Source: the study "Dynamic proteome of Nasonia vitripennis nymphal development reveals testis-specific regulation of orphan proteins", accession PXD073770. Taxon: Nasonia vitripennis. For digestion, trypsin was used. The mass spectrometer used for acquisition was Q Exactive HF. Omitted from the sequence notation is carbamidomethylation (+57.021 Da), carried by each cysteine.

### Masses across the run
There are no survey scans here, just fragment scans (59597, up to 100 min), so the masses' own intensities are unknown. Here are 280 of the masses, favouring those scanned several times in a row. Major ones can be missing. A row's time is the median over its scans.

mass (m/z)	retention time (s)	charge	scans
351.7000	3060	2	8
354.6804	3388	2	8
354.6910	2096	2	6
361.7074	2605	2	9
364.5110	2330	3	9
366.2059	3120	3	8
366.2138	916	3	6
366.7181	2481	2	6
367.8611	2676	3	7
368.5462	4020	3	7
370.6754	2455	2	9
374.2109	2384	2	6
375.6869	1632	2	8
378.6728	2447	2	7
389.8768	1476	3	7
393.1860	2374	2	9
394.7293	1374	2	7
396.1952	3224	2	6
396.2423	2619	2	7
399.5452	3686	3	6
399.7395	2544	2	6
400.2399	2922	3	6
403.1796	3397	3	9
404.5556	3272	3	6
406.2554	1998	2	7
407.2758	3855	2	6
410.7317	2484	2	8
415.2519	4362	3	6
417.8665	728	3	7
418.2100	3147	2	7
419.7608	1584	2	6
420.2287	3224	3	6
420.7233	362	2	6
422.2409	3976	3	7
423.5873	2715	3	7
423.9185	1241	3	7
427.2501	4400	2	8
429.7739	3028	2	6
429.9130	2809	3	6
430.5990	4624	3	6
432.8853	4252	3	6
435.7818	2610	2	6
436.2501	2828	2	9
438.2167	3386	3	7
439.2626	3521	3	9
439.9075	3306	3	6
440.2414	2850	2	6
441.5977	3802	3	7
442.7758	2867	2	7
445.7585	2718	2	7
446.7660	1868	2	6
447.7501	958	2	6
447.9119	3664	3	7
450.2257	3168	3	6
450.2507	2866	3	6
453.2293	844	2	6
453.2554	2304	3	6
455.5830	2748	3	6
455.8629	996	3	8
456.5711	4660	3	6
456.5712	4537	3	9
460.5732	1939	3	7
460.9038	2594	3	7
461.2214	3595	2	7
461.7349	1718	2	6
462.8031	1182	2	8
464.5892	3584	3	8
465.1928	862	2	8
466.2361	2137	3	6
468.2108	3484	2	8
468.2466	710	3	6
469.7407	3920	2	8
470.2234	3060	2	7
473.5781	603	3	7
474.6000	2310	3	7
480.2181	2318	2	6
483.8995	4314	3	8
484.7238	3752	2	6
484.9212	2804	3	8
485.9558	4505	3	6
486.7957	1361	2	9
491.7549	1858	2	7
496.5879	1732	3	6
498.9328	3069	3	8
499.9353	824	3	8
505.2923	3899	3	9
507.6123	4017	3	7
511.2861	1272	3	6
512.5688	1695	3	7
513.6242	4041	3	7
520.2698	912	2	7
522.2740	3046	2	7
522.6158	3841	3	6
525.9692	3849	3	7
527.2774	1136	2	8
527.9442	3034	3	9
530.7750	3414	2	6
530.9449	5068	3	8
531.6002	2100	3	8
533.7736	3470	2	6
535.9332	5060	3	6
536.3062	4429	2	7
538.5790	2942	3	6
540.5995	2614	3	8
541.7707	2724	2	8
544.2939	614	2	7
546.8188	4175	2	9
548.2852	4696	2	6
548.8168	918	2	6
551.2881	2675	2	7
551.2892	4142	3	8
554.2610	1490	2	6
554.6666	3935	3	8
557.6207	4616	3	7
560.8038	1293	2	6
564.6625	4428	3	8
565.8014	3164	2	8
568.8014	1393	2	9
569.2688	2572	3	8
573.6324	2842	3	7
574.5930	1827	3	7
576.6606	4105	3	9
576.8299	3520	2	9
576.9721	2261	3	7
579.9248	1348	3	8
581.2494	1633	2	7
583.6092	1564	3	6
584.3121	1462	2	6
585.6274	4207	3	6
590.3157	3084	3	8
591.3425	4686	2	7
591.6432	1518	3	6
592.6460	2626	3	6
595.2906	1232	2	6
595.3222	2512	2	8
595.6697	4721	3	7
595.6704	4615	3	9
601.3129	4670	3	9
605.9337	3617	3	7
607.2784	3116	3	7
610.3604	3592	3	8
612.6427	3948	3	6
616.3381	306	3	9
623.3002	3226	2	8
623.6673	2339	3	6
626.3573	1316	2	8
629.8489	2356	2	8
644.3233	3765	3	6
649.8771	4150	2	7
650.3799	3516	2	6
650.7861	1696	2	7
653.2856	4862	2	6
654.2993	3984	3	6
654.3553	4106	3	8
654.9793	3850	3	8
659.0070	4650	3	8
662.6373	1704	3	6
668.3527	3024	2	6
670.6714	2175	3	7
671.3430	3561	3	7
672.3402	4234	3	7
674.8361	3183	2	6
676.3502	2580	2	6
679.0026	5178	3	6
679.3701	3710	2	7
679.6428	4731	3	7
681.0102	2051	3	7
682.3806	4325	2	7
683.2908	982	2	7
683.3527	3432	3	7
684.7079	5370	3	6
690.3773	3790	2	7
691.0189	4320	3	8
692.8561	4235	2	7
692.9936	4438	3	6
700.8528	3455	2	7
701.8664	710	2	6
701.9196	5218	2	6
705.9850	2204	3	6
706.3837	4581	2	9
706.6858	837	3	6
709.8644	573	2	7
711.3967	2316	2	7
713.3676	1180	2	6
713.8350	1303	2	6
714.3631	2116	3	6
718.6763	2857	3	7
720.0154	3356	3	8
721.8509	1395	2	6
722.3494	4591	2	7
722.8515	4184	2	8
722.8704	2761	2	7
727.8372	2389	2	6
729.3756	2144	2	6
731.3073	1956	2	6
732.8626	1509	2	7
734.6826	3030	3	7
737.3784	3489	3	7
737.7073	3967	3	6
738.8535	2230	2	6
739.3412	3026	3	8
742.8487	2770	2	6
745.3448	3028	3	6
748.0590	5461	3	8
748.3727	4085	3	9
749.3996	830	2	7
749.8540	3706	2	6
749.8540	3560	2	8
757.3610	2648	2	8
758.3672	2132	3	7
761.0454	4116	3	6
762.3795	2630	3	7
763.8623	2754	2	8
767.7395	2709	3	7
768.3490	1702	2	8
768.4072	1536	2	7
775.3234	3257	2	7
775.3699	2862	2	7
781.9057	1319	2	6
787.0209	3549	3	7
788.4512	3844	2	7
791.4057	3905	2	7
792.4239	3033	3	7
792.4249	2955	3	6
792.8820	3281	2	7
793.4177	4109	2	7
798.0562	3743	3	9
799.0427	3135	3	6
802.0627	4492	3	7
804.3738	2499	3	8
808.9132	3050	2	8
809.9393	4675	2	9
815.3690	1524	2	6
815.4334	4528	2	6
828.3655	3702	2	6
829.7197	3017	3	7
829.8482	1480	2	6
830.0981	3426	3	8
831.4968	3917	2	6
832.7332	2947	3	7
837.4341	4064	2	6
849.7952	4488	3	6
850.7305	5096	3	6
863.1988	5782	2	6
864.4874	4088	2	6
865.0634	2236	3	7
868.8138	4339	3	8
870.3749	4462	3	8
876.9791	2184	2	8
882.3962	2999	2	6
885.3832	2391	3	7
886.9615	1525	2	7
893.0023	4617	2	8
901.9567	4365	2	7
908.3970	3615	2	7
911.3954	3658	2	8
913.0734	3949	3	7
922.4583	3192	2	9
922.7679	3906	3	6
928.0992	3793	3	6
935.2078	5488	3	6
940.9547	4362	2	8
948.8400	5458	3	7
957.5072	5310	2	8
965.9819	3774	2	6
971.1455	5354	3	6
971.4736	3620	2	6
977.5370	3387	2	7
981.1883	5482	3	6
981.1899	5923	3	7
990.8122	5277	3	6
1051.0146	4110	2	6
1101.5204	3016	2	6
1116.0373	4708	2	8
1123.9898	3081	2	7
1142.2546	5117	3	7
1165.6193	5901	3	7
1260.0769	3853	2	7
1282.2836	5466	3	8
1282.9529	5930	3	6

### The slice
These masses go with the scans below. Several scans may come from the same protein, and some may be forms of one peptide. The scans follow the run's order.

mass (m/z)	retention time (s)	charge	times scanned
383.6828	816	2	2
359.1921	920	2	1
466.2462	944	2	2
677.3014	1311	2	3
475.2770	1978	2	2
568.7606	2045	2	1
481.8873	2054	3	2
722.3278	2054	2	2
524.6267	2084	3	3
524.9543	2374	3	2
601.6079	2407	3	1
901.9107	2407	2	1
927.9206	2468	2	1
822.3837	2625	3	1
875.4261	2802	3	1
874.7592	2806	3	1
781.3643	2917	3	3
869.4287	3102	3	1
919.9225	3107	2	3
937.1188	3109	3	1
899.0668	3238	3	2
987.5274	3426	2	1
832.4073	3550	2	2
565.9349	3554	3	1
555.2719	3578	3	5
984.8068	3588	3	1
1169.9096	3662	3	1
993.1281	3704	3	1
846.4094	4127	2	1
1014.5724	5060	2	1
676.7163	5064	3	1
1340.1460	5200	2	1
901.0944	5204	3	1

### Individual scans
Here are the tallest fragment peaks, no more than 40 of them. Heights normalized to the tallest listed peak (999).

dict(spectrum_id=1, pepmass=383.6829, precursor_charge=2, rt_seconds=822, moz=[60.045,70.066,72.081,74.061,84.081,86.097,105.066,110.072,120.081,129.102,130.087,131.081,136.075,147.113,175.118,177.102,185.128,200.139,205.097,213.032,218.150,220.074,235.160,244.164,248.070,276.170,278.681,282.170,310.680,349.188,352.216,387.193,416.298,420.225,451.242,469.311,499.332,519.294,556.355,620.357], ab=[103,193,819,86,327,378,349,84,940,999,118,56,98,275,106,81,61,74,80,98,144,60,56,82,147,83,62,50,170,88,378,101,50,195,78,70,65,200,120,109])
Fragment annotation: a1 at 60.045 | imm V at 72.081 | imm K-NH3 at 84.081 | y1-H2O at 129.102 | y1-NH3 at 130.087 | y1 at 147.113 | y2-H2O at 200.139 | y2 at 218.150 | a2 at 220.074 | b2 at 248.070 | y3 at 349.188 | y4 at 420.225 | y5 at 519.294
Assignment: SCVAMAK
Reliability: near certain, 99%

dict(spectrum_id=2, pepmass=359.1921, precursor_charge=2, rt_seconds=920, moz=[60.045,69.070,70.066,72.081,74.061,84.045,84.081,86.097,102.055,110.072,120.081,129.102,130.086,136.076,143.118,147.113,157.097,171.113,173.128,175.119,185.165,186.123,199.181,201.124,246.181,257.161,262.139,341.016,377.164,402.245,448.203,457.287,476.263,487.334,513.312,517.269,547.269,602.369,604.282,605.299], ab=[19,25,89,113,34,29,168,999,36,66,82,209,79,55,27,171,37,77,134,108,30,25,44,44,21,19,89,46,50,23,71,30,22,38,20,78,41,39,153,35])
Fragment annotation: imm V at 72.081 | imm K-NH3 at 84.081 | imm L/I at 86.097 | y1-H2O at 129.102 | y1-NH3 at 130.086 | a2 at 143.118 | y1 at 147.113 | internal GV at 157.097 | b2 at 171.113 | y2 at 262.139 | y3 at 377.164 | y4 at 448.203 | y5 at 547.269
Assignment: IGVADDK
Reliability: near certain, 99%

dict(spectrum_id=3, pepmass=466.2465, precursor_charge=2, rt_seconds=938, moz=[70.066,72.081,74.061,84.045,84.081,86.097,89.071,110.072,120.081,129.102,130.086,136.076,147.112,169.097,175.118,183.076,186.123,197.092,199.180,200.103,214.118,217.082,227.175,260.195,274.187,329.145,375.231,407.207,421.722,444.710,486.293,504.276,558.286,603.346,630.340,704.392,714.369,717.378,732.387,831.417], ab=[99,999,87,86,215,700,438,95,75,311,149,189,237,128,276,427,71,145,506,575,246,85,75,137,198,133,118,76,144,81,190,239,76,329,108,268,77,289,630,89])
Fragment annotation: imm V at 72.081 | imm T at 74.061 | imm E-H2O at 84.045 | y1 at 175.118 | b2-NH3 at 183.076 | b2 at 200.103 | y2 at 274.187 | b3 at 329.145 | y3 at 375.231 | y7-H2O^2+ at 421.722 | y4 at 504.276 | y5 at 603.346 | y6 at 732.387
Assignment: AQEVETVR
Reliability: near certain, 99%

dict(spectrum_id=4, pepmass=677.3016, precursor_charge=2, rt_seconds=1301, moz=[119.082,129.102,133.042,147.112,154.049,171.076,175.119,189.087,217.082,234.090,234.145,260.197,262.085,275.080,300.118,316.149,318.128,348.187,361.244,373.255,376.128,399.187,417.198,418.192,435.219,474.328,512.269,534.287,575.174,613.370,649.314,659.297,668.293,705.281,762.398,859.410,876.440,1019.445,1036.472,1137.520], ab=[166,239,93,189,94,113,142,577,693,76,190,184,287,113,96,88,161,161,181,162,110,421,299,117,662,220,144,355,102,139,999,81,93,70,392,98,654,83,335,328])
Fragment annotation: y1-H2O at 129.102 | imm C(cam) at 133.042 | y1 at 147.112 | a2 at 189.087 | b2 at 217.082 | internal TC-CO at 234.090 | y2 at 234.145 | internal TC at 262.085 | internal CN at 275.080 | b3-H2O at 300.118 | b3 at 318.128 | y3 at 348.187 | internal TCN at 376.128 | y4-NH3 at 418.192 | y4 at 435.219 | y5 at 534.287 | b5-NH3 at 575.174 | y6 at 649.314 | precursor-H2O^2+ at 668.293 | b6 at 705.281 | y7 at 762.398 | y8-NH3 at 859.410 | y8 at 876.440 | y9-NH3 at 1019.445 | y9 at 1036.472 | y10 at 1137.520
Assignment: SETCNIDVSNSK
Reliability: near certain, 99%

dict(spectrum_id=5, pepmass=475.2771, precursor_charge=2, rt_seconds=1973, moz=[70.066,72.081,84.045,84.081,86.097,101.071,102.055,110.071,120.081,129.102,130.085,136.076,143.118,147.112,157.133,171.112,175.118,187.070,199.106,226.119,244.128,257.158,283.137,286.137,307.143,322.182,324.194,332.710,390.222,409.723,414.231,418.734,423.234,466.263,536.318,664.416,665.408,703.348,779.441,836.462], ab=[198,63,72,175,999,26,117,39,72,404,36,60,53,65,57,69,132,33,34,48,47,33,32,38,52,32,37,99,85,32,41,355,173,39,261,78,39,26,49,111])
Fragment annotation: imm K-NH3 at 84.081 | imm L/I at 86.097 | imm F at 120.081 | a2 at 143.118 | b2 at 171.112 | y1 at 175.118 | b4-NH3^2+ at 199.106 | internal DK at 244.128 | b3 at 286.137 | y2 at 322.182 | y5-NH3^2+ at 324.194 | y5^2+ at 332.710 | y6^2+ at 390.222 | y7-H2O^2+ at 409.723 | b4 at 414.231 | y7^2+ at 418.734 | y3 at 423.234 | y4 at 536.318 | y5 at 664.416 | y6 at 779.441 | y7 at 836.462
Assignment: IGDKLTFR
Reliability: near certain, 99%

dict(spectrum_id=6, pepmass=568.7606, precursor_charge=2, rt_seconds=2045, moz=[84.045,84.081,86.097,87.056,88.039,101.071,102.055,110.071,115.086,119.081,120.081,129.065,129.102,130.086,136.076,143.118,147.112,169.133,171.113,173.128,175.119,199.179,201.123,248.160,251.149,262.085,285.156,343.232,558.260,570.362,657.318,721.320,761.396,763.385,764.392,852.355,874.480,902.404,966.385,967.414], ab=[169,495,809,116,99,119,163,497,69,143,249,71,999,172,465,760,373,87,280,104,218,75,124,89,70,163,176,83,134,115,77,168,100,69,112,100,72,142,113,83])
Fragment annotation: imm K-NH3 at 84.081 | imm N at 87.056 | y1-H2O at 129.102 | y1-NH3 at 130.086 | imm Y at 136.076 | a2 at 143.118 | y1 at 147.112 | b2 at 171.113 | y2 at 248.160 | b3 at 285.156 | y4 at 558.260 | y5-CH4SO at 657.318 | y5 at 721.320 | y6 at 852.355 | y7-CH4SO at 902.404
Assignment: AVNMYYM[+15.9949]TK
Reliability: near certain, 99%

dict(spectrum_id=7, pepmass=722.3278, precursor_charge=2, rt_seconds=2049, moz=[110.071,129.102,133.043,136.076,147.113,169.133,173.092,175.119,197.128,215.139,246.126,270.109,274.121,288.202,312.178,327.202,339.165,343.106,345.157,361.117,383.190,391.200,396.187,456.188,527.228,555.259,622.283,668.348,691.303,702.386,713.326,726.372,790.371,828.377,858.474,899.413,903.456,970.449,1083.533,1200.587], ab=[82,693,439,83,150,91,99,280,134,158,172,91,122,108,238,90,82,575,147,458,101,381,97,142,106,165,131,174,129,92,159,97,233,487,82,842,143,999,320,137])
Fragment annotation: imm H at 110.071 | imm C(cam) at 133.043 | a2 at 173.092 | y1 at 175.119 | internal CL-CO at 246.126 | internal CL at 274.121 | y2 at 312.178 | b3-H2O at 343.106 | internal ACL at 345.157 | b3 at 361.117 | b4-H2O at 456.188 | b5-H2O at 527.228 | y4 at 555.259 | y10^2+ at 622.283 | y5 at 668.348 | precursor-H2O^2+ at 713.326 | y6 at 828.377 | y7 at 899.413 | y8 at 970.449 | y9 at 1083.533
Assignment: EACLAACLNEHR
Reliability: near certain, 99%
Likely co-fragmented peptide: ELNGQIVDGQPM[+15.9949]K, 2+, precursor 722.86. Ions: y1 at 147.113 | y3 at 391.200 | y6 at 691.303 | y7 at 790.371 | y8 at 903.456

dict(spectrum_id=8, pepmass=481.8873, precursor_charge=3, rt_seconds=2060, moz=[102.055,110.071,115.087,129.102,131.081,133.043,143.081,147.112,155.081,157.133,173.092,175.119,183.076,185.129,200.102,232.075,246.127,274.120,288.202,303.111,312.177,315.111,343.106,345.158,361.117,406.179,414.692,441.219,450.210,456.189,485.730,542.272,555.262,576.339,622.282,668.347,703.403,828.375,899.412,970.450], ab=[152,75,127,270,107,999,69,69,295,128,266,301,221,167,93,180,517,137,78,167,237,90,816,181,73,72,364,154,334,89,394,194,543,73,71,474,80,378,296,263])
Same neutral mass as scan 7, at another charge and at about the same time. Recurring here: scan 7's y1, y2, y4, y5, y6, y7, y8 and y10^2+.
Fragment annotation: a1 at 102.055 | imm H at 110.071 | internal AA-CO at 115.087 | imm C(cam) at 133.043 | internal AA at 143.081 | internal LA-CO at 157.133 | a2 at 173.092 | y1 at 175.119 | b2-H2O at 183.076 | internal LA at 185.129 | internal AC at 232.075 | internal CL-CO at 246.127 | internal CL at 274.120 | internal AAC at 303.111 | y2 at 312.177 | b3-H2O at 343.106 | internal ACL at 345.158 | b3 at 361.117 | y6-NH3^2+ at 406.179 | y6^2+ at 414.692 | y3 at 441.219 | y7^2+ at 450.210 | b4-H2O at 456.189 | y8^2+ at 485.730 | y9^2+ at 542.272 | y4 at 555.262 | y10^2+ at 622.282 | y5 at 668.347 | y6 at 828.375 | y7 at 899.412 | y8 at 970.450
Assignment: EACLAACLNEHR
Reliability: near certain, 99%

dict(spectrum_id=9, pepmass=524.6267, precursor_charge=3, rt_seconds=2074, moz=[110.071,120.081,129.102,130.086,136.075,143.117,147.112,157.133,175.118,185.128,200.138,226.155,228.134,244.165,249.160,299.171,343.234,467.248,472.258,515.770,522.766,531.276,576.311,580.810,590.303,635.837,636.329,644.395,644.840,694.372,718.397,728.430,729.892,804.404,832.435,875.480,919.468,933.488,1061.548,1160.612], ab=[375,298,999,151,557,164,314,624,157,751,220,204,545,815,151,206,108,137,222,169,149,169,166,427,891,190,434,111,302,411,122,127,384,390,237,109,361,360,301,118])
Fragment annotation: imm F at 120.081 | a2 at 157.133 | y1 at 175.118 | b2 at 185.128 | internal VQ-CO at 200.138 | internal KP at 226.155 | internal VQ at 228.134 | internal AVQ at 299.171 | y8^2+ at 467.248 | y9-NH3^2+ at 522.766 | y9^2+ at 531.276 | y10^2+ at 580.810 | y5 at 590.303 | y11-H2O^2+ at 635.837 | y11-NH3^2+ at 636.329 | y11^2+ at 644.840 | y12^2+ at 694.372 | y6 at 718.397 | y13^2+ at 729.892 | y7 at 832.435 | y8 at 933.488 | y9 at 1061.548 | y10 at 1160.612
Assignment: IAVQVQTNKPFNGR
Reliability: near certain, 99%

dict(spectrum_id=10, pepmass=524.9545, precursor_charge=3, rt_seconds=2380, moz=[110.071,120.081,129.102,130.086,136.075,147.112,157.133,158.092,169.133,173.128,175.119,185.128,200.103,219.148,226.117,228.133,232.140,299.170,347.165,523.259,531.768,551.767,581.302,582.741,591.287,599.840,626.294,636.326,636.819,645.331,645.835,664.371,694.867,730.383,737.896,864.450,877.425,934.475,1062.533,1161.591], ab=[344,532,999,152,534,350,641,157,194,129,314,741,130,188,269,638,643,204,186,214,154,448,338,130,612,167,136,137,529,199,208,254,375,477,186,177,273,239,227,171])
Against scan 9, the neutral mass is about 0.98 Da heavier. Shared peaks include scan 9's b2 and y1. Shifted by that mass, divided by the ion's charge: scan 9's y5 to 591.287, y8 to 934.475, y9 to 1062.533, y9^2+ to 531.768, y10 to 1161.591.
Fragment annotation: imm F at 120.081 | a2 at 157.133 | y1-NH3 at 158.092 | y1 at 175.119 | b2 at 185.128 | internal VQ at 228.133 | y2 at 232.140 | internal AVQ at 299.170 | y3 at 347.165 | y9-NH3^2+ at 523.259 | y9^2+ at 531.768 | y10^2+ at 581.302 | y5 at 591.287 | y11-H2O^2+ at 636.326 | y11-NH3^2+ at 636.819 | y11^2+ at 645.331 | y11^2+ M+1 at 645.835 | y12^2+ at 694.867 | y13^2+ at 730.383 | y8 at 934.475 | y9 at 1062.533 | y10 at 1161.591
Assignment: IAVQVQTNKPFN[+0.9840]GR
Reliability: near certain, 99%

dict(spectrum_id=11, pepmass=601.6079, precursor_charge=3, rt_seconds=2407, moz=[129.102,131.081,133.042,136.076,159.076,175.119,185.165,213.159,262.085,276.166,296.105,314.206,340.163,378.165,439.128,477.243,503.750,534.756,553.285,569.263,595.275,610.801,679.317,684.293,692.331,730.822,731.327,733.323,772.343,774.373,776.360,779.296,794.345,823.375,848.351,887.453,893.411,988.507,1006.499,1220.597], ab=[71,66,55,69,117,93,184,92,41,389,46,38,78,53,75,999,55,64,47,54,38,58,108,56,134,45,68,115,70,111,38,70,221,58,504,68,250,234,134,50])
Fragment annotation: a2 at 131.081 | imm C(cam) at 133.042 | imm Y at 136.076 | b2 at 159.076 | y1 at 175.119 | internal VI-CO at 185.165 | internal VI at 213.159 | internal TC at 262.085 | y2 at 276.166 | y5^2+ at 340.163 | internal YDV at 378.165 | internal CYD at 439.128 | y8^2+ at 503.750 | y9^2+ at 553.285 | y10^2+ at 610.801 | y5 at 679.317 | y11^2+ at 692.331 | y12^2+ at 772.343 | b7-H2O at 779.296 | y6 at 794.345 | y7 at 893.411 | y8 at 1006.499 | y10 at 1220.597
Assignment: TGTCYDVIVDCKDTR
Reliability: near certain, 99%

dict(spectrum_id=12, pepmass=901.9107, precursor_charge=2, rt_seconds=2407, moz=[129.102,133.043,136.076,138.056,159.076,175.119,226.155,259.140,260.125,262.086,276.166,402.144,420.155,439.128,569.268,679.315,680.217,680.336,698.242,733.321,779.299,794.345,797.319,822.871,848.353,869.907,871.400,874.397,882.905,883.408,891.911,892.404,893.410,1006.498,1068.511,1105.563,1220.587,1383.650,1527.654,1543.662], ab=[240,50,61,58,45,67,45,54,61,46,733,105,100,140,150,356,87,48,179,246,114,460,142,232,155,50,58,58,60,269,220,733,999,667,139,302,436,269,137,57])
The same neutral mass as scan 11, in a different charge state and at about the same time. Shared peaks include scan 11's b2, y1, y2, y5, y6, y7, y8 and y10.
Fragment annotation: imm C(cam) at 133.043 | imm Y at 136.076 | b2 at 159.076 | y1 at 175.119 | y2-NH3 at 259.140 | b3 at 260.125 | internal TC at 262.086 | y2 at 276.166 | b4-H2O at 402.144 | b4 at 420.155 | internal CYD at 439.128 | y5 at 679.315 | b6 at 698.242 | b7-H2O at 779.299 | y6 at 794.345 | b7 at 797.319 | y13^2+ at 822.871 | y7 at 893.410 | y8 at 1006.498 | y9 at 1105.563 | y10 at 1220.587 | y11 at 1383.650 | b13 at 1527.654 | y12 at 1543.662
Assignment: TGTCYDVIVDCKDTR
Reliability: near certain, 99%

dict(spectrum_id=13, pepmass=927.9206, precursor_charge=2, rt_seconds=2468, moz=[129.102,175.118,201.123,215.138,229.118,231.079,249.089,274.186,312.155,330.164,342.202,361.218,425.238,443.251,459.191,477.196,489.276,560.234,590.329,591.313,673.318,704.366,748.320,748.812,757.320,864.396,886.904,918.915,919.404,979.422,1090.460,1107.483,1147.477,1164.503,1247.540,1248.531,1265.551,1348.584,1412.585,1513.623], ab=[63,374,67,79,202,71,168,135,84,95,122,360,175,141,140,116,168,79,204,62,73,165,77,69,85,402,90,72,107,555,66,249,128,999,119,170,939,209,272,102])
Fragment annotation: y1 at 175.118 | a2 at 201.123 | internal LT at 215.138 | b2 at 229.118 | internal TM[+15.9949]-H2O at 231.079 | internal TM[+15.9949] at 249.089 | y2 at 274.186 | internal DLT-H2O at 312.155 | internal DLT at 330.164 | b3 at 342.202 | y3 at 361.218 | b4-H2O at 425.238 | b4 at 443.251 | y4 at 489.276 | y5 at 590.329 | b6-H2O at 673.318 | y6 at 704.366 | y13-H2O^2+ at 748.320 | y13-NH3^2+ at 748.812 | y13^2+ at 757.320 | y7 at 864.396 | precursor-H2O^2+ at 918.915 | precursor-NH3^2+ at 919.404 | y8 at 979.422 | y9-NH3 at 1090.460 | y9 at 1107.483 | y10-NH3 at 1147.477 | y10 at 1164.503 | y11-H2O at 1247.540 | y11-NH3 at 1248.531 | y11 at 1265.551 | y12-CH4SO at 1348.584 | y12 at 1412.585 | y13 at 1513.623
Assignment: LDLTM[+15.9949]TGQDCNTQSVR
Reliability: near certain, 99%

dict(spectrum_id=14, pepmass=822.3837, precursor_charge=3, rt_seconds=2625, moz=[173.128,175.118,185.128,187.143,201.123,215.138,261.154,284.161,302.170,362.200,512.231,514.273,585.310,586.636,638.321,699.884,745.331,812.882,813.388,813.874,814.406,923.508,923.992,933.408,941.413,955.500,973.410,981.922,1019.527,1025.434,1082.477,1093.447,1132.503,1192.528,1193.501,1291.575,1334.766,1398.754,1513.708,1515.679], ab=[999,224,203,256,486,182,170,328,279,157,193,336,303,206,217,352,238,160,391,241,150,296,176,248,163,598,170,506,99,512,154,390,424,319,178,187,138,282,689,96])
Fragment annotation: a2 at 173.128 | y1 at 175.118 | internal TL-CO at 187.143 | b2 at 201.123 | internal TL at 215.138 | b3-H2O at 284.161 | b3 at 302.170 | y4 at 514.273 | y5 at 585.310 | y6 at 745.331 | y8 at 933.408 | y16-NH3^2+ at 973.410 | y16^2+ at 981.922 | y17^2+ at 1025.434 | y9 at 1093.447 | y19^2+ at 1132.503 | y10 at 1192.528 | y11 at 1291.575 | b13-H2O at 1513.708
Assignment: TVTLSPCNHYVVCSTCAPNQR with an M+1 precursor
Reliability: near certain, 99%

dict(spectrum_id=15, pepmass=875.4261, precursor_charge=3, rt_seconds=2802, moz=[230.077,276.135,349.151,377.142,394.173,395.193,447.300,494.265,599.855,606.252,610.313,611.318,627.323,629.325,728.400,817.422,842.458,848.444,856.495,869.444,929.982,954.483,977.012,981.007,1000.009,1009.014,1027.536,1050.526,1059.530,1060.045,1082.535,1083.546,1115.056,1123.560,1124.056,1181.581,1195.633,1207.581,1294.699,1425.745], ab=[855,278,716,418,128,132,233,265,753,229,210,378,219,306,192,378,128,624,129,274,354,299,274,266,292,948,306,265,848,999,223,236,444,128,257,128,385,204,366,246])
Fragment annotation: b3 at 230.077 | internal FQ at 276.135 | a4 at 349.151 | b4 at 377.142 | y3 at 395.193 | y4 at 494.265 | b6 at 606.252 | y7 at 817.422 | y15^2+ at 848.444 | y16^2+ at 929.982 | y8 at 954.483 | y18-CH4SO^2+ at 977.012 | y18-H2O^2+ at 1000.009 | y18^2+ at 1009.014 | y19-CH4SO^2+ at 1027.536 | y19-H2O^2+ at 1050.526 | y19^2+ at 1059.530 | y9 at 1082.535 | y9 M+1 at 1083.546 | y20-NH3^2+ at 1115.056 | y20^2+ at 1123.560 | y20^2+ M+1 at 1124.056 | y10 at 1195.633 | y11 at 1294.699
Assignment: DGGFQTGTYSNTVVLQHHSVVM[+15.9949]TK with an M+2 precursor
Reliability: near certain, 98%

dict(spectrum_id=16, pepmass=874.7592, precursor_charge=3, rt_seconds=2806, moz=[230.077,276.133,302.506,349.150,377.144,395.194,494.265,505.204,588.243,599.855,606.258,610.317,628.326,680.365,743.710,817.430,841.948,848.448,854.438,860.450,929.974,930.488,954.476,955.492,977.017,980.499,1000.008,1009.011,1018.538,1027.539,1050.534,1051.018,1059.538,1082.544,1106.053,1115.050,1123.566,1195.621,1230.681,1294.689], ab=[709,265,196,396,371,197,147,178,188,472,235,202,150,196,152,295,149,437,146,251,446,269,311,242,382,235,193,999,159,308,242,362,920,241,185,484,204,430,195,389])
Fragment annotation: b3 at 230.077 | internal FQ at 276.133 | a4 at 349.150 | b4 at 377.144 | y3 at 395.194 | y4 at 494.265 | b5 at 505.204 | b6-H2O at 588.243 | b6 at 606.258 | y6 at 680.365 | y7 at 817.430 | y15^2+ at 848.448 | y16^2+ at 929.974 | y8 at 954.476 | y18-CH4SO^2+ at 977.017 | y17^2+ at 980.499 | y18-H2O^2+ at 1000.008 | y18^2+ at 1009.011 | y9-CH4SO at 1018.538 | y19-CH4SO^2+ at 1027.539 | y19-H2O^2+ at 1050.534 | y19-NH3^2+ at 1051.018 | y19^2+ at 1059.538 | y9 at 1082.544 | y20-NH3^2+ at 1115.050 | y20^2+ at 1123.566 | y10 at 1195.621 | y11 at 1294.689
Assignment: DGGFQTGTYSNTVVLQHHSVVM[+15.9949]TK
Reliability: near certain, 99%

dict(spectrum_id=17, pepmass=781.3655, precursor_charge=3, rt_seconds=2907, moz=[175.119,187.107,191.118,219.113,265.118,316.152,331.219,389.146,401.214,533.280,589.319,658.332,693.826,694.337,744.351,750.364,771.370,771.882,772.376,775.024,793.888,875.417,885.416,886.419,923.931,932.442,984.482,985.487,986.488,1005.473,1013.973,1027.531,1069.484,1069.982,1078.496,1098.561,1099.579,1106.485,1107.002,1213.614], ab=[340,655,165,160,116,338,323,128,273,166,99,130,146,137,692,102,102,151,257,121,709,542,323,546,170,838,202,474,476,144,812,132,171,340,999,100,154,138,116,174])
Fragment annotation: y1 at 175.119 | b2 at 187.107 | b3 at 316.152 | y2 at 331.219 | y4 at 533.280 | y11^2+ at 693.826 | y12^2+ at 744.351 | y13^2+ at 793.888 | y14^2+ at 875.417 | y15-NH3^2+ at 923.931 | y15^2+ at 932.442 | y8 at 985.487 | y8 M+1 at 986.488 | y16-NH3^2+ at 1005.473 | y16^2+ at 1013.973 | y17-H2O^2+ at 1069.484 | y17-NH3^2+ at 1069.982 | y17^2+ at 1078.496
Assignment: SVEYNYVTLQCHLSDSDRR
Reliability: near certain, 99%
Likely co-fragmented peptide: AFENLVNNANAPER, 2+, precursor 779.89. Ions: b2 at 219.113 | y3 at 401.214 | y7 at 771.370 | y8 at 885.416 | y9 at 984.482

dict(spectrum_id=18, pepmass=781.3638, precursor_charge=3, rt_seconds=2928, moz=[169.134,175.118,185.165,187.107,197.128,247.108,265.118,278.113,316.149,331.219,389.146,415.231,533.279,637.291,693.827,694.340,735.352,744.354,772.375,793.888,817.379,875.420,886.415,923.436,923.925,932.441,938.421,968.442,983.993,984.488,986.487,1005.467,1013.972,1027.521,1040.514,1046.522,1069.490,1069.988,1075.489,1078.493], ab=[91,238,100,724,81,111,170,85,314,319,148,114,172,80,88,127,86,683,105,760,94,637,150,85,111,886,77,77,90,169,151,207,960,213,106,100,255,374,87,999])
The same precursor as scan 17 and at about the same time. The peaks in common include that scan's y4, y11^2+, y12^2+, y13^2+, y14^2+, y15^2+, y16^2+ and y17^2+.
Fragment annotation: y1 at 175.118 | b2 at 187.107 | internal YN at 278.113 | b3 at 316.149 | y2 at 331.219 | y4 at 533.279 | y10^2+ at 637.291 | y11^2+ at 693.827 | y12^2+ at 744.354 | y13^2+ at 793.888 | y14^2+ at 875.420 | y15-H2O^2+ at 923.436 | y15-NH3^2+ at 923.925 | y15^2+ at 932.441 | b8-H2O at 938.421 | y16-NH3^2+ at 1005.467 | y16^2+ at 1013.972 | y17-H2O^2+ at 1069.490 | y17-NH3^2+ at 1069.988 | b18-H2O^2+ at 1075.489 | y17^2+ at 1078.493
Assignment: SVEYNYVTLQCHLSDSDRR
Reliability: near certain, 99%

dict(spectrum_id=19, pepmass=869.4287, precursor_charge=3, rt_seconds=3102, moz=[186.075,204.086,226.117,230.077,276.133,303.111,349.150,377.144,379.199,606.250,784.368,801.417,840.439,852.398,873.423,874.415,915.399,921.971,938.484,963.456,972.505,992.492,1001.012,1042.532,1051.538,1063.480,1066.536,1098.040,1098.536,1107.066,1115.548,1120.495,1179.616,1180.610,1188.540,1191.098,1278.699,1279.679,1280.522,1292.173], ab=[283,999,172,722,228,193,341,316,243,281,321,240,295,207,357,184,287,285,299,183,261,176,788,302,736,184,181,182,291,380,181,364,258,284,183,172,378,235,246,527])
Relative to scan 16, the neutral mass is about 15.99 Da lighter. The peaks in common include scan 16's b3, b4 and b6. Shifted by that mass: that scan's y3 to 379.199, y8 to 938.484, y9 to 1066.536, y10 to 1179.616, y11 to 1278.699.
Fragment annotation: b3 at 230.077 | internal FQ at 276.133 | a4 at 349.150 | b4 at 377.144 | y3 at 379.199 | b6 at 606.250 | y7 at 801.417 | y15^2+ at 840.439 | y16^2+ at 921.971 | y8 at 938.484 | b18-NH3^2+ at 963.456 | y17^2+ at 972.505 | y18-NH3^2+ at 992.492 | y18^2+ at 1001.012 | y19-H2O^2+ at 1042.532 | y19^2+ at 1051.538 | y9 at 1066.536 | y20-NH3^2+ at 1107.066 | y20^2+ at 1115.548 | y10 at 1179.616 | y21-NH3^2+ at 1180.610 | y11 at 1278.699
Assignment: DGGFQTGTYSNTVVLQHHSVVMTK
Reliability: near certain, 99%

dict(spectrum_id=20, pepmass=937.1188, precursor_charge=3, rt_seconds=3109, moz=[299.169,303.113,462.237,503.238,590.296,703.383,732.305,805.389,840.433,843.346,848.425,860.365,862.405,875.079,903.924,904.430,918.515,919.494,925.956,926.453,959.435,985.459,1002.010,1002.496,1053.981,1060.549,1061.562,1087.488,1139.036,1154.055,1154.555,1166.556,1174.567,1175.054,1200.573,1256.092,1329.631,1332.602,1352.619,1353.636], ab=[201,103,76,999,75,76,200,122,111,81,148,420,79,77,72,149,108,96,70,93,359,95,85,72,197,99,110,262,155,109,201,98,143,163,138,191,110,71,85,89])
Fragment annotation: b3 at 299.169 | b4 at 462.237 | y4 at 503.238 | b6 at 590.296 | b7 at 703.383 | y6 at 732.305 | b14^2+ at 805.389 | b8 at 840.433 | y7-NH3 at 843.346 | y7 at 860.365 | y15^2+ at 903.924 | y15^2+ M+1 at 904.430 | b16^2+ at 925.956 | b16^2+ M+1 at 926.453 | y8 at 959.435 | y16^2+ at 985.459 | y17^2+ at 1053.981 | y9 at 1087.488 | y19^2+ at 1139.036 | b20^2+ at 1154.055 | b20^2+ M+1 at 1154.555 | b10 at 1166.556 | y20^2+ at 1174.567 | y10 at 1200.573 | y21^2+ at 1256.092 | y11 at 1329.631 | b12 at 1352.619
Assignment: VAQYAGLHYYADKELQVQNDPACR
Reliability: near certain, 99%

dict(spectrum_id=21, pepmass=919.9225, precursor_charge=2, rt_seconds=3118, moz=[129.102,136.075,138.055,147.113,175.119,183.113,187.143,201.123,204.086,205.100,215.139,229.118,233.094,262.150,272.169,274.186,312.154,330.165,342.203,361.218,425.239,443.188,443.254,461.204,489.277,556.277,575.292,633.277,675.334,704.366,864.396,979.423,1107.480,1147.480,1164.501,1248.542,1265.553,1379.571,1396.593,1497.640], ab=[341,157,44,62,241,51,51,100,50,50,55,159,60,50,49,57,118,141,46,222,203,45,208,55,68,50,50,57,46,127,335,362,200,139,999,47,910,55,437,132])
Against scan 13, the neutral mass is about 16.00 Da lighter. Recurring here: that scan's y3, y4, y6, y7, y8, y9, y10 and y11. Shifted by that mass: scan 13's y12 to 1396.593, y13 to 1497.640.
Fragment annotation: y1 at 175.119 | internal LT-CO at 187.143 | a2 at 201.123 | internal TM-CO at 205.100 | internal LT at 215.139 | b2 at 229.118 | internal TM at 233.094 | y2 at 274.186 | internal DLT-H2O at 312.154 | internal DLT at 330.165 | b3 at 342.203 | y3 at 361.218 | b4-H2O at 425.239 | b4 at 443.254 | internal DLTM at 461.204 | y4 at 489.277 | b5-H2O at 556.277 | y11^2+ at 633.277 | b6 at 675.334 | y6 at 704.366 | y7 at 864.396 | y8 at 979.423 | y9 at 1107.480 | y10-NH3 at 1147.480 | y10 at 1164.501 | y11 at 1265.553 | y12-NH3 at 1379.571 | y12 at 1396.593 | y13 at 1497.640
Assignment: LDLTMTGQDCNTQSVR
Reliability: near certain, 99%

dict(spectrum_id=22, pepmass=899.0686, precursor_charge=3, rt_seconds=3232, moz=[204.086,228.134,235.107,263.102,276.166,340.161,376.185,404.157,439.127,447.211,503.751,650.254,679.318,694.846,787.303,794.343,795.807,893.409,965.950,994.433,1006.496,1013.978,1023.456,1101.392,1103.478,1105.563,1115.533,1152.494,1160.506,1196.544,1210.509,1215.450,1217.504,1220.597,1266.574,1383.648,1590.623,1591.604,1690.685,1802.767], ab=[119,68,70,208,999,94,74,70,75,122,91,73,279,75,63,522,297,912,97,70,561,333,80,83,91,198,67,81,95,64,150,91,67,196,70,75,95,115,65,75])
Relative to scan 12, the neutral mass is about 892.38 Da heavier. Shared peaks include that scan's y2, y5, y6, y7, y8, y9, y10 and y11. Shifted by that mass: scan 12's b3 to 1152.494 (b10 here), b6 to 1590.623 (b13 here).
Fragment annotation: internal IN at 228.134 | a2 at 235.107 | b2 at 263.102 | y2 at 276.166 | y5^2+ at 340.161 | b3 at 376.185 | internal CDK at 404.157 | internal CYD at 439.127 | y7^2+ at 447.211 | y8^2+ at 503.751 | b5 at 650.254 | y5 at 679.318 | b13-NH3^2+ at 787.303 | y6 at 794.343 | b13^2+ at 795.807 | y7 at 893.409 | y16^2+ at 965.950 | b8 at 994.433 | y8 at 1006.496 | y17^2+ at 1023.456 | y18^2+ at 1103.478 | y9 at 1105.563 | b10 at 1152.494 | y19^2+ at 1160.506 | b20^2+ at 1210.509 | y10 at 1220.597 | y11 at 1383.648 | b13 at 1590.623 | b15 at 1802.767
Assignment: FDINCDKTGTCYDVIVDCKDTR
Reliability: near certain, 99%

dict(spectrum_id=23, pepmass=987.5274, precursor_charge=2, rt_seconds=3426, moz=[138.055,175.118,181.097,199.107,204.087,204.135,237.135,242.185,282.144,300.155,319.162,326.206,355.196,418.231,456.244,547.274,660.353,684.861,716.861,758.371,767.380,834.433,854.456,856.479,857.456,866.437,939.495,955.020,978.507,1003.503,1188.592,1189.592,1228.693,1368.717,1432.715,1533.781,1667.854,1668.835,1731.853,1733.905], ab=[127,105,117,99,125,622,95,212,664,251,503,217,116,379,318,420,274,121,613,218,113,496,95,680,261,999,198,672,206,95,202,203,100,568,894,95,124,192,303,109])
Fragment annotation: no assignments
Assignment: unknown
Some peaks fit a peptide that may have been co-isolated: IKPTTPFGQM[+15.9949]PVLEVDGK, 2+, precursor 987.02. Ions: y2 at 204.135 | b2 at 242.185 | y3 at 319.162 | y4 at 418.231 | y5 at 547.274 | y6 at 660.353 | y8 at 856.479 | y11 at 1188.592 | y13 at 1432.715 | y16 at 1731.853

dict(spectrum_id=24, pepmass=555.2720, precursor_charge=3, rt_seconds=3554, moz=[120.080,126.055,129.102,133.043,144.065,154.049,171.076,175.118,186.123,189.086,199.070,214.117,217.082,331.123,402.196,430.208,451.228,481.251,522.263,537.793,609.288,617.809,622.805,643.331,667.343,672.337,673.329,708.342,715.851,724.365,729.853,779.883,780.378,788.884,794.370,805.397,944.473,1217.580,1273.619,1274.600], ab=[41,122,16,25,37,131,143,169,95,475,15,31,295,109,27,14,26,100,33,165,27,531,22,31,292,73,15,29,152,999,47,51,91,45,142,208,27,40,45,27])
Fragment annotation: imm F at 120.080 | imm C(cam) at 133.043 | y1 at 175.118 | internal NV-CO at 186.123 | a2 at 189.086 | b2-H2O at 199.070 | internal NV at 214.117 | b2 at 217.082 | b3 at 331.123 | b7^2+ at 430.208 | y3 at 451.228 | y7^2+ at 481.251 | y4 at 522.263 | y8^2+ at 537.793 | y9^2+ at 617.809 | y10^2+ at 667.343 | y5 at 708.342 | y11-NH3^2+ at 715.851 | y11^2+ at 724.365 | y12-H2O^2+ at 779.883 | y12-NH3^2+ at 780.378 | y12^2+ at 788.884 | y6 at 805.397 | y7-NH3 at 944.473 | y9-NH3 at 1217.580
Assignment: SENVCLRPWAFER
Reliability: near certain, 99%

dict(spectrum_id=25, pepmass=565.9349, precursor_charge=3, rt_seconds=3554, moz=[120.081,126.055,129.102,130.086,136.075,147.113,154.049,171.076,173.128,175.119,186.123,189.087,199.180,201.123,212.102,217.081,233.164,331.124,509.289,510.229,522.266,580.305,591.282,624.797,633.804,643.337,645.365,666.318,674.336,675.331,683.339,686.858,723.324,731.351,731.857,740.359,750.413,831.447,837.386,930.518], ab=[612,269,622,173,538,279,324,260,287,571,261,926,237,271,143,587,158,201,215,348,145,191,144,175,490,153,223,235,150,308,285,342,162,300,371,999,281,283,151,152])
Compared with scan 24, the neutral mass is about 31.99 Da heavier. The peaks in common include scan 24's b2, b3, y1 and y4. Moved by the same mass, divided by the ion's charge: scan 24's y6 to 837.386, y9^2+ to 633.804, y10^2+ to 683.339, y11^2+ to 740.359.
Fragment annotation: imm F at 120.081 | y1 at 175.119 | a2 at 189.087 | b2 at 217.081 | b3 at 331.124 | y4 at 522.266 | y9-H2O^2+ at 624.797 | y9^2+ at 633.804 | y10-H2O^2+ at 674.336 | y10^2+ at 683.339 | y11-H2O^2+ at 731.351 | y11-H2O^2+ M+1 at 731.857 | y11^2+ at 740.359 | y6 at 837.386
Assignment: SENVCLRPW[+31.9898]AFER
Reliability: very likely, 85%
Other candidates: none of these, long shot, 15%

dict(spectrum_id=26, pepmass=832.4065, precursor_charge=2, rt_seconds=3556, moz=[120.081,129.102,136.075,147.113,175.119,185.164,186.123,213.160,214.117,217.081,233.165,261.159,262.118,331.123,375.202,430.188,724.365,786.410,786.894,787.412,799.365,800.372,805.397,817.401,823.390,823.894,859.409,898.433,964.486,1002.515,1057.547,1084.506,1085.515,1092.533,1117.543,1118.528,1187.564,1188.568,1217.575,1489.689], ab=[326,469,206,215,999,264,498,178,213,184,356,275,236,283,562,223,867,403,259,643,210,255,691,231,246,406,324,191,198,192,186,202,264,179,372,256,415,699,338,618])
Same neutral mass as scan 24, at another charge and at about the same time. Recurring here: scan 24's b2, b3, y1, y6 and y11^2+.
Fragment annotation: imm F at 120.081 | y1 at 175.119 | internal NV-CO at 186.123 | internal NV at 214.117 | b2 at 217.081 | b3 at 331.123 | b4 at 430.188 | y11^2+ at 724.365 | y6 at 805.397 | precursor-H2O^2+ at 823.390 | precursor-NH3^2+ at 823.894 | b7 at 859.409 | y8-NH3 at 1057.547 | y9-NH3 at 1217.575 | b12 at 1489.689
Assignment: SENVCLRPWAFER
Reliability: very likely, 90%

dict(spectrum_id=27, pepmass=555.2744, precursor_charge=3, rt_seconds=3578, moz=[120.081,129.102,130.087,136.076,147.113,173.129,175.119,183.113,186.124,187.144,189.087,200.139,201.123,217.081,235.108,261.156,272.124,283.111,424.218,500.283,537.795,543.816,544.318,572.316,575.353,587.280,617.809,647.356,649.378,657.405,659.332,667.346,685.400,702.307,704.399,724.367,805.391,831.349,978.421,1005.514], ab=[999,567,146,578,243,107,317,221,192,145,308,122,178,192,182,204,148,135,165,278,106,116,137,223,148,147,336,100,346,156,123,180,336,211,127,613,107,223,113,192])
Same neutral mass as scan 26, at another charge and at about the same time. Shared peaks include that scan's b2, y1, y6 and y11^2+.
Fragment annotation: imm F at 120.081 | y1 at 175.119 | a2 at 189.087 | b2 at 217.081 | y8^2+ at 537.795 | y9^2+ at 617.809 | y10^2+ at 667.346 | y11^2+ at 724.367 | y6 at 805.391
Assignment: SENVCLRPWAFER
Reliability: very likely, 95%
Likely co-fragmented peptide: SNRLTLFEDYYNK, 3+, precursor 554.94. Ions: y1 at 147.113 | y2 at 261.156 | y3 at 424.218 | b5 at 572.316 | y4 at 587.280 | b6 at 685.400 | y5 at 702.307 | y6 at 831.349 | y7 at 978.421

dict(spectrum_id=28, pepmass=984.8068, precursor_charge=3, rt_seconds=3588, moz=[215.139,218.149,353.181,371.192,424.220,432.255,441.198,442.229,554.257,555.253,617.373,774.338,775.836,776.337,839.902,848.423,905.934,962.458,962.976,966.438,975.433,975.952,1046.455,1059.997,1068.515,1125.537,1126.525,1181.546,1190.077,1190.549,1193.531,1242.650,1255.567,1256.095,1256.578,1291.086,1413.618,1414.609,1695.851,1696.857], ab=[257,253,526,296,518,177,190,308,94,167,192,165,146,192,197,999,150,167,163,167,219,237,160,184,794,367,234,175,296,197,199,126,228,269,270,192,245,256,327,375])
Fragment annotation: a2 at 215.139 | b3-H2O at 353.181 | b3 at 371.192 | b4-H2O at 424.220 | y3 at 432.255 | internal PDLD at 441.198 | b4 at 442.229 | b5-H2O at 555.253 | y15-NH3^2+ at 839.902 | y15^2+ at 848.423 | y16^2+ at 905.934 | y19-NH3^2+ at 1059.997 | y19^2+ at 1068.515 | y20^2+ at 1125.537 | y21-NH3^2+ at 1181.546 | y11 at 1242.650 | y22^2+ at 1255.567 | y23^2+ at 1291.086 | y15 at 1695.851 | y15 M+1 at 1696.857
Assignment: EIQAMENPDLDPNNQSNGPNILDKER with an M+1 precursor
Reliability: very likely, 90%

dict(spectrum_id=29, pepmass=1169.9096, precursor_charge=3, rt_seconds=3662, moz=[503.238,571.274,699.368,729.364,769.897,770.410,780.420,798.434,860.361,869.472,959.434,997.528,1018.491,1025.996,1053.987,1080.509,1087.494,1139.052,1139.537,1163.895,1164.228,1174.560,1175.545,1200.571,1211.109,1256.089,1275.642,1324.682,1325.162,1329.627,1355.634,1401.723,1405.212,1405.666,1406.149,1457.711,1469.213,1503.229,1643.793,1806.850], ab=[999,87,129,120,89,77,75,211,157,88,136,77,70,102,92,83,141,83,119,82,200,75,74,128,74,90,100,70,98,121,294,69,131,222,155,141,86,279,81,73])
Compared with scan 20, this peptide measures about 698.37 Da heavier. Recurring here: scan 20's y8, y9, y10, y11, y17^2+, y19^2+, y20^2+ and y21^2+. Moved by the same mass, divided by the ion's charge: scan 20's b3 to 997.528 (b10 here), b20^2+ to 1503.229 (b27^2+ here).
Fragment annotation: y4 at 503.238 | b6 at 571.274 | b7 at 699.368 | y12^2+ at 729.364 | b15^2+ at 769.897 | b8-H2O at 780.420 | b8 at 798.434 | y7 at 860.361 | b9 at 869.472 | y8 at 959.434 | b10 at 997.528 | b19^2+ at 1025.996 | y17^2+ at 1053.987 | y9 at 1087.494 | y19^2+ at 1139.052 | precursor-H2O^3+ at 1163.895 | precursor-NH3^3+ at 1164.228 | y20^2+ at 1174.560 | y10 at 1200.571 | b22^2+ at 1211.109 | y21^2+ at 1256.089 | b24^2+ at 1324.682 | y11 at 1329.627 | y23^2+ at 1355.634 | b14 at 1401.723 | y12 at 1457.711 | y25^2+ at 1469.213 | b27^2+ at 1503.229 | y14 at 1643.793 | y15 at 1806.850
Assignment: IGVADDKVAQYAGLHYYADKELQVQNDPACR
Reliability: near certain, 99%

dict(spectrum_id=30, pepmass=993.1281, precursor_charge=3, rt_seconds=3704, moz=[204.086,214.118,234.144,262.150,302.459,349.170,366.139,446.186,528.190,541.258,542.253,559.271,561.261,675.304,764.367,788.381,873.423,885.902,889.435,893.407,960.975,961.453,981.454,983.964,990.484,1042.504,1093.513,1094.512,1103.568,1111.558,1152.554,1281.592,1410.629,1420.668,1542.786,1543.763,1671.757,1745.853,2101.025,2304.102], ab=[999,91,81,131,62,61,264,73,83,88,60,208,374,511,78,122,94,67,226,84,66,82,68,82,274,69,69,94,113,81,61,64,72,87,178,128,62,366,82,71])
Fragment annotation: HexNAc oxonium at 204.086 | y2 at 262.150 | HexHexNAc oxonium at 366.139 | internal TDTQ at 446.186 | Hex2HexNAc oxonium at 528.190 | b5-H2O at 541.258 | b5 at 559.271 | y5 at 561.261 | y6 at 675.304 | y7 at 788.381 | y8 at 889.435 | b9-NH3 at 981.454 | y9 at 990.484 | y10 at 1103.568 | b10 at 1111.558 | Y1^2+ at 1152.554 | y14 at 1542.786 | Y0 at 2101.025 | Y1 at 2304.102
Assignment: ITDTQPDLNLTTINPSDSR carrying about 876 Da of N-glycan of unsettled composition
Reliability: very likely, 90%

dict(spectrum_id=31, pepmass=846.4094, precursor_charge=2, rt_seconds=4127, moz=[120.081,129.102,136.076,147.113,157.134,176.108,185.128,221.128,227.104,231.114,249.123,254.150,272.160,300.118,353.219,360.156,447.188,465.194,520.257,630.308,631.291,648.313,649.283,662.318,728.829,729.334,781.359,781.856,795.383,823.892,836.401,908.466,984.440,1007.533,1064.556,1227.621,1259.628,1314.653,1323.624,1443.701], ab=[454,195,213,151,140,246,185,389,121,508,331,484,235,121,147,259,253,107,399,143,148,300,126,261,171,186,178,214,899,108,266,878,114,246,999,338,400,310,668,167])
Fragment annotation: imm F at 120.081 | y1-H2O at 129.102 | imm Y at 136.076 | y1 at 147.113 | a2 at 221.128 | b2-H2O at 231.114 | b2 at 249.123 | b3-H2O at 360.156 | b4-H2O at 447.188 | b4 at 465.194 | y4 at 520.257 | y5-NH3 at 631.291 | y5 at 648.313 | y6 at 795.383 | y7 at 908.466 | y8 at 1007.533 | y9 at 1064.556 | y10 at 1227.621 | y11 at 1314.653 | y12 at 1443.701
Assignment: FTESYGVIFQCNVK
Reliability: near certain, 99%

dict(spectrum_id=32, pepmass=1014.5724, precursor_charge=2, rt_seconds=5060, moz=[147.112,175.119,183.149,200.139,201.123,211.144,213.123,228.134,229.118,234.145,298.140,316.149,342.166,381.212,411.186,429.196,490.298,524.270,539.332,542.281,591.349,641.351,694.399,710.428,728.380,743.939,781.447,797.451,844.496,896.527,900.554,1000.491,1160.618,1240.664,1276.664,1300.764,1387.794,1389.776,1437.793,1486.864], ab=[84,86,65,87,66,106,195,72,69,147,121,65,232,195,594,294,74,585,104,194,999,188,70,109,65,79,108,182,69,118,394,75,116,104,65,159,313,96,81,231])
Fragment annotation: y1 at 147.112 | internal PL-CO at 183.149 | internal SI at 201.123 | internal PL at 211.144 | b2 at 213.123 | internal VE at 229.118 | y2 at 234.145 | internal VES-H2O at 298.140 | internal VES at 316.149 | b3 at 342.166 | y3 at 381.212 | b4-H2O at 411.186 | b4 at 429.196 | b5-H2O at 524.270 | b5 at 542.281 | y5 at 591.349 | b6 at 641.351 | y13^2+ at 694.399 | b7 at 728.380 | y14^2+ at 743.939 | y8 at 900.554 | b10 at 1000.491 | y12 at 1300.764 | y13 at 1387.794 | b14 at 1437.793 | y14 at 1486.864
Assignment: [+42.0106]-AVESIVSGNTKPLVPLFSK
Reliability: near certain, 99%

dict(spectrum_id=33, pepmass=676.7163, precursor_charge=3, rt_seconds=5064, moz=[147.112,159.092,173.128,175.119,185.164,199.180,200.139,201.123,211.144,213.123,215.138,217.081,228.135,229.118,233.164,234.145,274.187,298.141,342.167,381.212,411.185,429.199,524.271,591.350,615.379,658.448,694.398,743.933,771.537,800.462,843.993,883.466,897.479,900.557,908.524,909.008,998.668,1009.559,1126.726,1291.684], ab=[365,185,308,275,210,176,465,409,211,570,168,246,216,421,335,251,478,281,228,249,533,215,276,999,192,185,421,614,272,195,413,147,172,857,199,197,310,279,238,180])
Same neutral mass as scan 32, in a different charge state and at about the same time. Shared peaks include scan 32's b4, y1, y2, y3, y5, y8, y13^2+ and y14^2+.
Fragment annotation: y1 at 147.112 | internal SI-CO at 173.128 | internal SI at 201.123 | internal PL at 211.144 | b2 at 213.123 | internal ES at 217.081 | internal VE at 229.118 | y2 at 234.145 | b3 at 342.167 | y3 at 381.212 | b4-H2O at 411.185 | b4 at 429.199 | b5-H2O at 524.271 | y5 at 591.350 | y13^2+ at 694.398 | y14^2+ at 743.933 | y15^2+ at 800.462 | y16^2+ at 843.993 | y8 at 900.557 | y17^2+ at 908.524
Assignment: [+42.0106]-AVESIVSGNTKPLVPLFSK
Reliability: near certain, 99%

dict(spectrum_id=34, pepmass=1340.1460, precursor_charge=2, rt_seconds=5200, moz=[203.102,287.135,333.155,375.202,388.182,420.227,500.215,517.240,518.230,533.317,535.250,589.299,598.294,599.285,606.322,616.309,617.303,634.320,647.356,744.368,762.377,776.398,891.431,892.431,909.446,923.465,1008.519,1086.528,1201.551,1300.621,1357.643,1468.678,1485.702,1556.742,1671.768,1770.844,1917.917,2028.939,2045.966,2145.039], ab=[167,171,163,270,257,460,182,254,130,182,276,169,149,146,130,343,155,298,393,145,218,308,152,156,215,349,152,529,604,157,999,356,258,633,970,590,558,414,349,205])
Fragment annotation: b2 at 203.102 | internal TGQ at 287.135 | internal GQF at 333.155 | internal QFV at 375.202 | b4 at 388.182 | y3 at 420.227 | b5-H2O at 517.240 | b5-NH3 at 518.230 | y4 at 533.317 | b5 at 535.250 | a6 at 606.322 | b6-H2O at 616.309 | b6 at 634.320 | y5 at 647.356 | b7-H2O at 744.368 | b7 at 762.377 | y6 at 776.398 | b8-H2O at 891.431 | b8-H2O M+1 at 892.431 | b8 at 909.446 | y7 at 923.465 | b9 at 1008.519 | y8 at 1086.528 | y9 at 1201.551 | y10 at 1300.621 | y11 at 1357.643 | y12-NH3 at 1468.678 | y12 at 1485.702 | y13 at 1556.742 | y14 at 1671.768 | y15 at 1770.844 | y16 at 1917.917 | y17-NH3 at 2028.939 | y17 at 2045.966 | y18 at 2145.039
Assignment: TTGQFVQFVDAQGVDYFENLCLK
Reliability: near certain, 99%

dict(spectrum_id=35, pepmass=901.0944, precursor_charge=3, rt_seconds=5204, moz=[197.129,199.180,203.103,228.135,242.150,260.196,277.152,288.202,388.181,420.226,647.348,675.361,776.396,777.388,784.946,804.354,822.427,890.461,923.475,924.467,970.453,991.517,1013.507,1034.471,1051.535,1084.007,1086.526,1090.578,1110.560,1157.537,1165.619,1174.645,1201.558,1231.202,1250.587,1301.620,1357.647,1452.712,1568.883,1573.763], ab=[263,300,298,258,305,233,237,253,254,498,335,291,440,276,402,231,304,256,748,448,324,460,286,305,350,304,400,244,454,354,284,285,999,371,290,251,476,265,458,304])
Relative to scan 34, the neutral mass is about 21.98 Da heavier. Shared peaks include scan 34's b4, y3, y5, y6, y7, y8, y9 and y11.
Fragment annotation: b2 at 203.103 | internal VQ at 228.135 | y2 at 260.196 | b4 at 388.181 | y3 at 420.226 | y5 at 647.348 | y6 at 776.396 | y7 at 923.475 | y16^2+ at 970.453 | y17^2+ at 1034.471 | y18^2+ at 1084.007 | y8 at 1086.526 | y19^2+ at 1157.537 | y9 at 1201.558 | y11 at 1357.647
Assignment: TTGQFVQFVDAQGVDYFENLCLK, carrying a sodium ion in place of a proton (+21.982 Da) at an undetermined site
Reliability: very likely, 90%

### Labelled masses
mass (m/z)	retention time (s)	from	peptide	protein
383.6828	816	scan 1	SCVAMAK	Cuticlin-1 (A0A7M7H8Z0)
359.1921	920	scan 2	IGVADDK	Cuticlin-1 (A0A7M7H8Z0)
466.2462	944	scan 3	AQEVETVR	Cuticlin-1 (A0A7M7H8Z0)
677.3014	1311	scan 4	SETCNIDVSNSK	Cuticlin-1 (A0A7M7H8Z0)
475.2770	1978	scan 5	IGDKLTFR	Cuticlin-1 (A0A7M7H8Z0)
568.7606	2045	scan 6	AVNMYYM[+15.9949]TK	Cuticlin-1 (A0A7M7H8Z0)
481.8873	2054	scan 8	EACLAACLNEHR	Cuticlin-1 (A0A7M7H8Z0)
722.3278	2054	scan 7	EACLAACLNEHR	Cuticlin-1 (A0A7M7H8Z0)
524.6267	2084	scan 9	IAVQVQTNKPFNGR	Cuticlin-1 (A0A7M7H8Z0)
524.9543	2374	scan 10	IAVQVQTNKPFN[+0.9840]GR	Cuticlin-1 (A0A7M7H8Z0)
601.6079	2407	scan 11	TGTCYDVIVDCKDTR	Cuticlin-1 (A0A7M7H8Z0)
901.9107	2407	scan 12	TGTCYDVIVDCKDTR	Cuticlin-1 (A0A7M7H8Z0)
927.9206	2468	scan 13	LDLTM[+15.9949]TGQDCNTQSVR	Cuticlin-1 (A0A7M7H8Z0)
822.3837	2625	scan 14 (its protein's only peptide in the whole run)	TVTLSPCNHYVVCSTCAPNQR with an M+1 precursor	Unkempt (A0A7M7LKL1) (rests on one peptide)
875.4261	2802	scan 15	DGGFQTGTYSNTVVLQHHSVVM[+15.9949]TK with an M+2 precursor	Cuticlin-1 (A0A7M7H8Z0)
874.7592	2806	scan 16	DGGFQTGTYSNTVVLQHHSVVM[+15.9949]TK	Cuticlin-1 (A0A7M7H8Z0)
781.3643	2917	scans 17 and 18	SVEYNYVTLQCHLSDSDRR	Cuticlin-1 (A0A7M7H8Z0)
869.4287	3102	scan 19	DGGFQTGTYSNTVVLQHHSVVMTK	Cuticlin-1 (A0A7M7H8Z0)
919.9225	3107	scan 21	LDLTMTGQDCNTQSVR	Cuticlin-1 (A0A7M7H8Z0)
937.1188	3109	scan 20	VAQYAGLHYYADKELQVQNDPACR	Cuticlin-1 (A0A7M7H8Z0)
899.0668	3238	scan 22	FDINCDKTGTCYDVIVDCKDTR	Cuticlin-1 (A0A7M7H8Z0)
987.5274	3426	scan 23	no label	-
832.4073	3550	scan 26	SENVCLRPWAFER	Cuticlin-1 (A0A7M7H8Z0)
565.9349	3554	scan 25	SENVCLRPW[+31.9898]AFER	Cuticlin-1 (A0A7M7H8Z0)
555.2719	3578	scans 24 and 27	SENVCLRPWAFER	Cuticlin-1 (A0A7M7H8Z0)
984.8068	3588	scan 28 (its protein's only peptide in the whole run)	EIQAMENPDLDPNNQSNGPNILDKER with an M+1 precursor	Unkempt (A0A7M7LKL1) (rests on one peptide)
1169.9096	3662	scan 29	IGVADDKVAQYAGLHYYADKELQVQNDPACR	Cuticlin-1 (A0A7M7H8Z0)
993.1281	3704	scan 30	ITDTQPDLNLTTINPSDSR plus an N-glycan near 876 Da; its composition is open	Cuticlin-1 (A0A7M7H8Z0)
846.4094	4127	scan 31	FTESYGVIFQCNVK	Cuticlin-1 (A0A7M7H8Z0)
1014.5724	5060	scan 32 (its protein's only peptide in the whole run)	[+42.0106]-AVESIVSGNTKPLVPLFSK	Protein N-terminal glutamine amidohydrolase (A0A7M7GAU9) (rests on one peptide)
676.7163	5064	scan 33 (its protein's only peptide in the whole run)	[+42.0106]-AVESIVSGNTKPLVPLFSK	Protein N-terminal glutamine amidohydrolase (A0A7M7GAU9) (rests on one peptide)
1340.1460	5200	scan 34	TTGQFVQFVDAQGVDYFENLCLK	Cuticlin-1 (A0A7M7H8Z0)
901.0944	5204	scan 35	TTGQFVQFVDAQGVDYFENLCLK, carrying a sodium ion in place of a proton (+21.982 Da) at an undetermined site	Cuticlin-1 (A0A7M7H8Z0)

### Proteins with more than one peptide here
- Scans 1, 2, 3, 4, 5, 6, 7, 8, 9, 10, 11, 12, 13, 15, 16, 17, 18, 19, 20, 21, 22, 24, 25, 26, 27, 29, 30, 31, 34 and 35: 19 peptides of Cuticlin-1 (A0A7M7H8Z0). These scans cover residues 104-112, 117-129, 149-160, 165-206, 222-252, 323-377, 384-395, 399-438, 489-504, 519-525 and 565-578 of its 699 residues.
- Scans 14 and 28: 2 peptides of Unkempt (A0A7M7LKL1). These scans cover residues 167-192 and 775-795 of its 808 residues.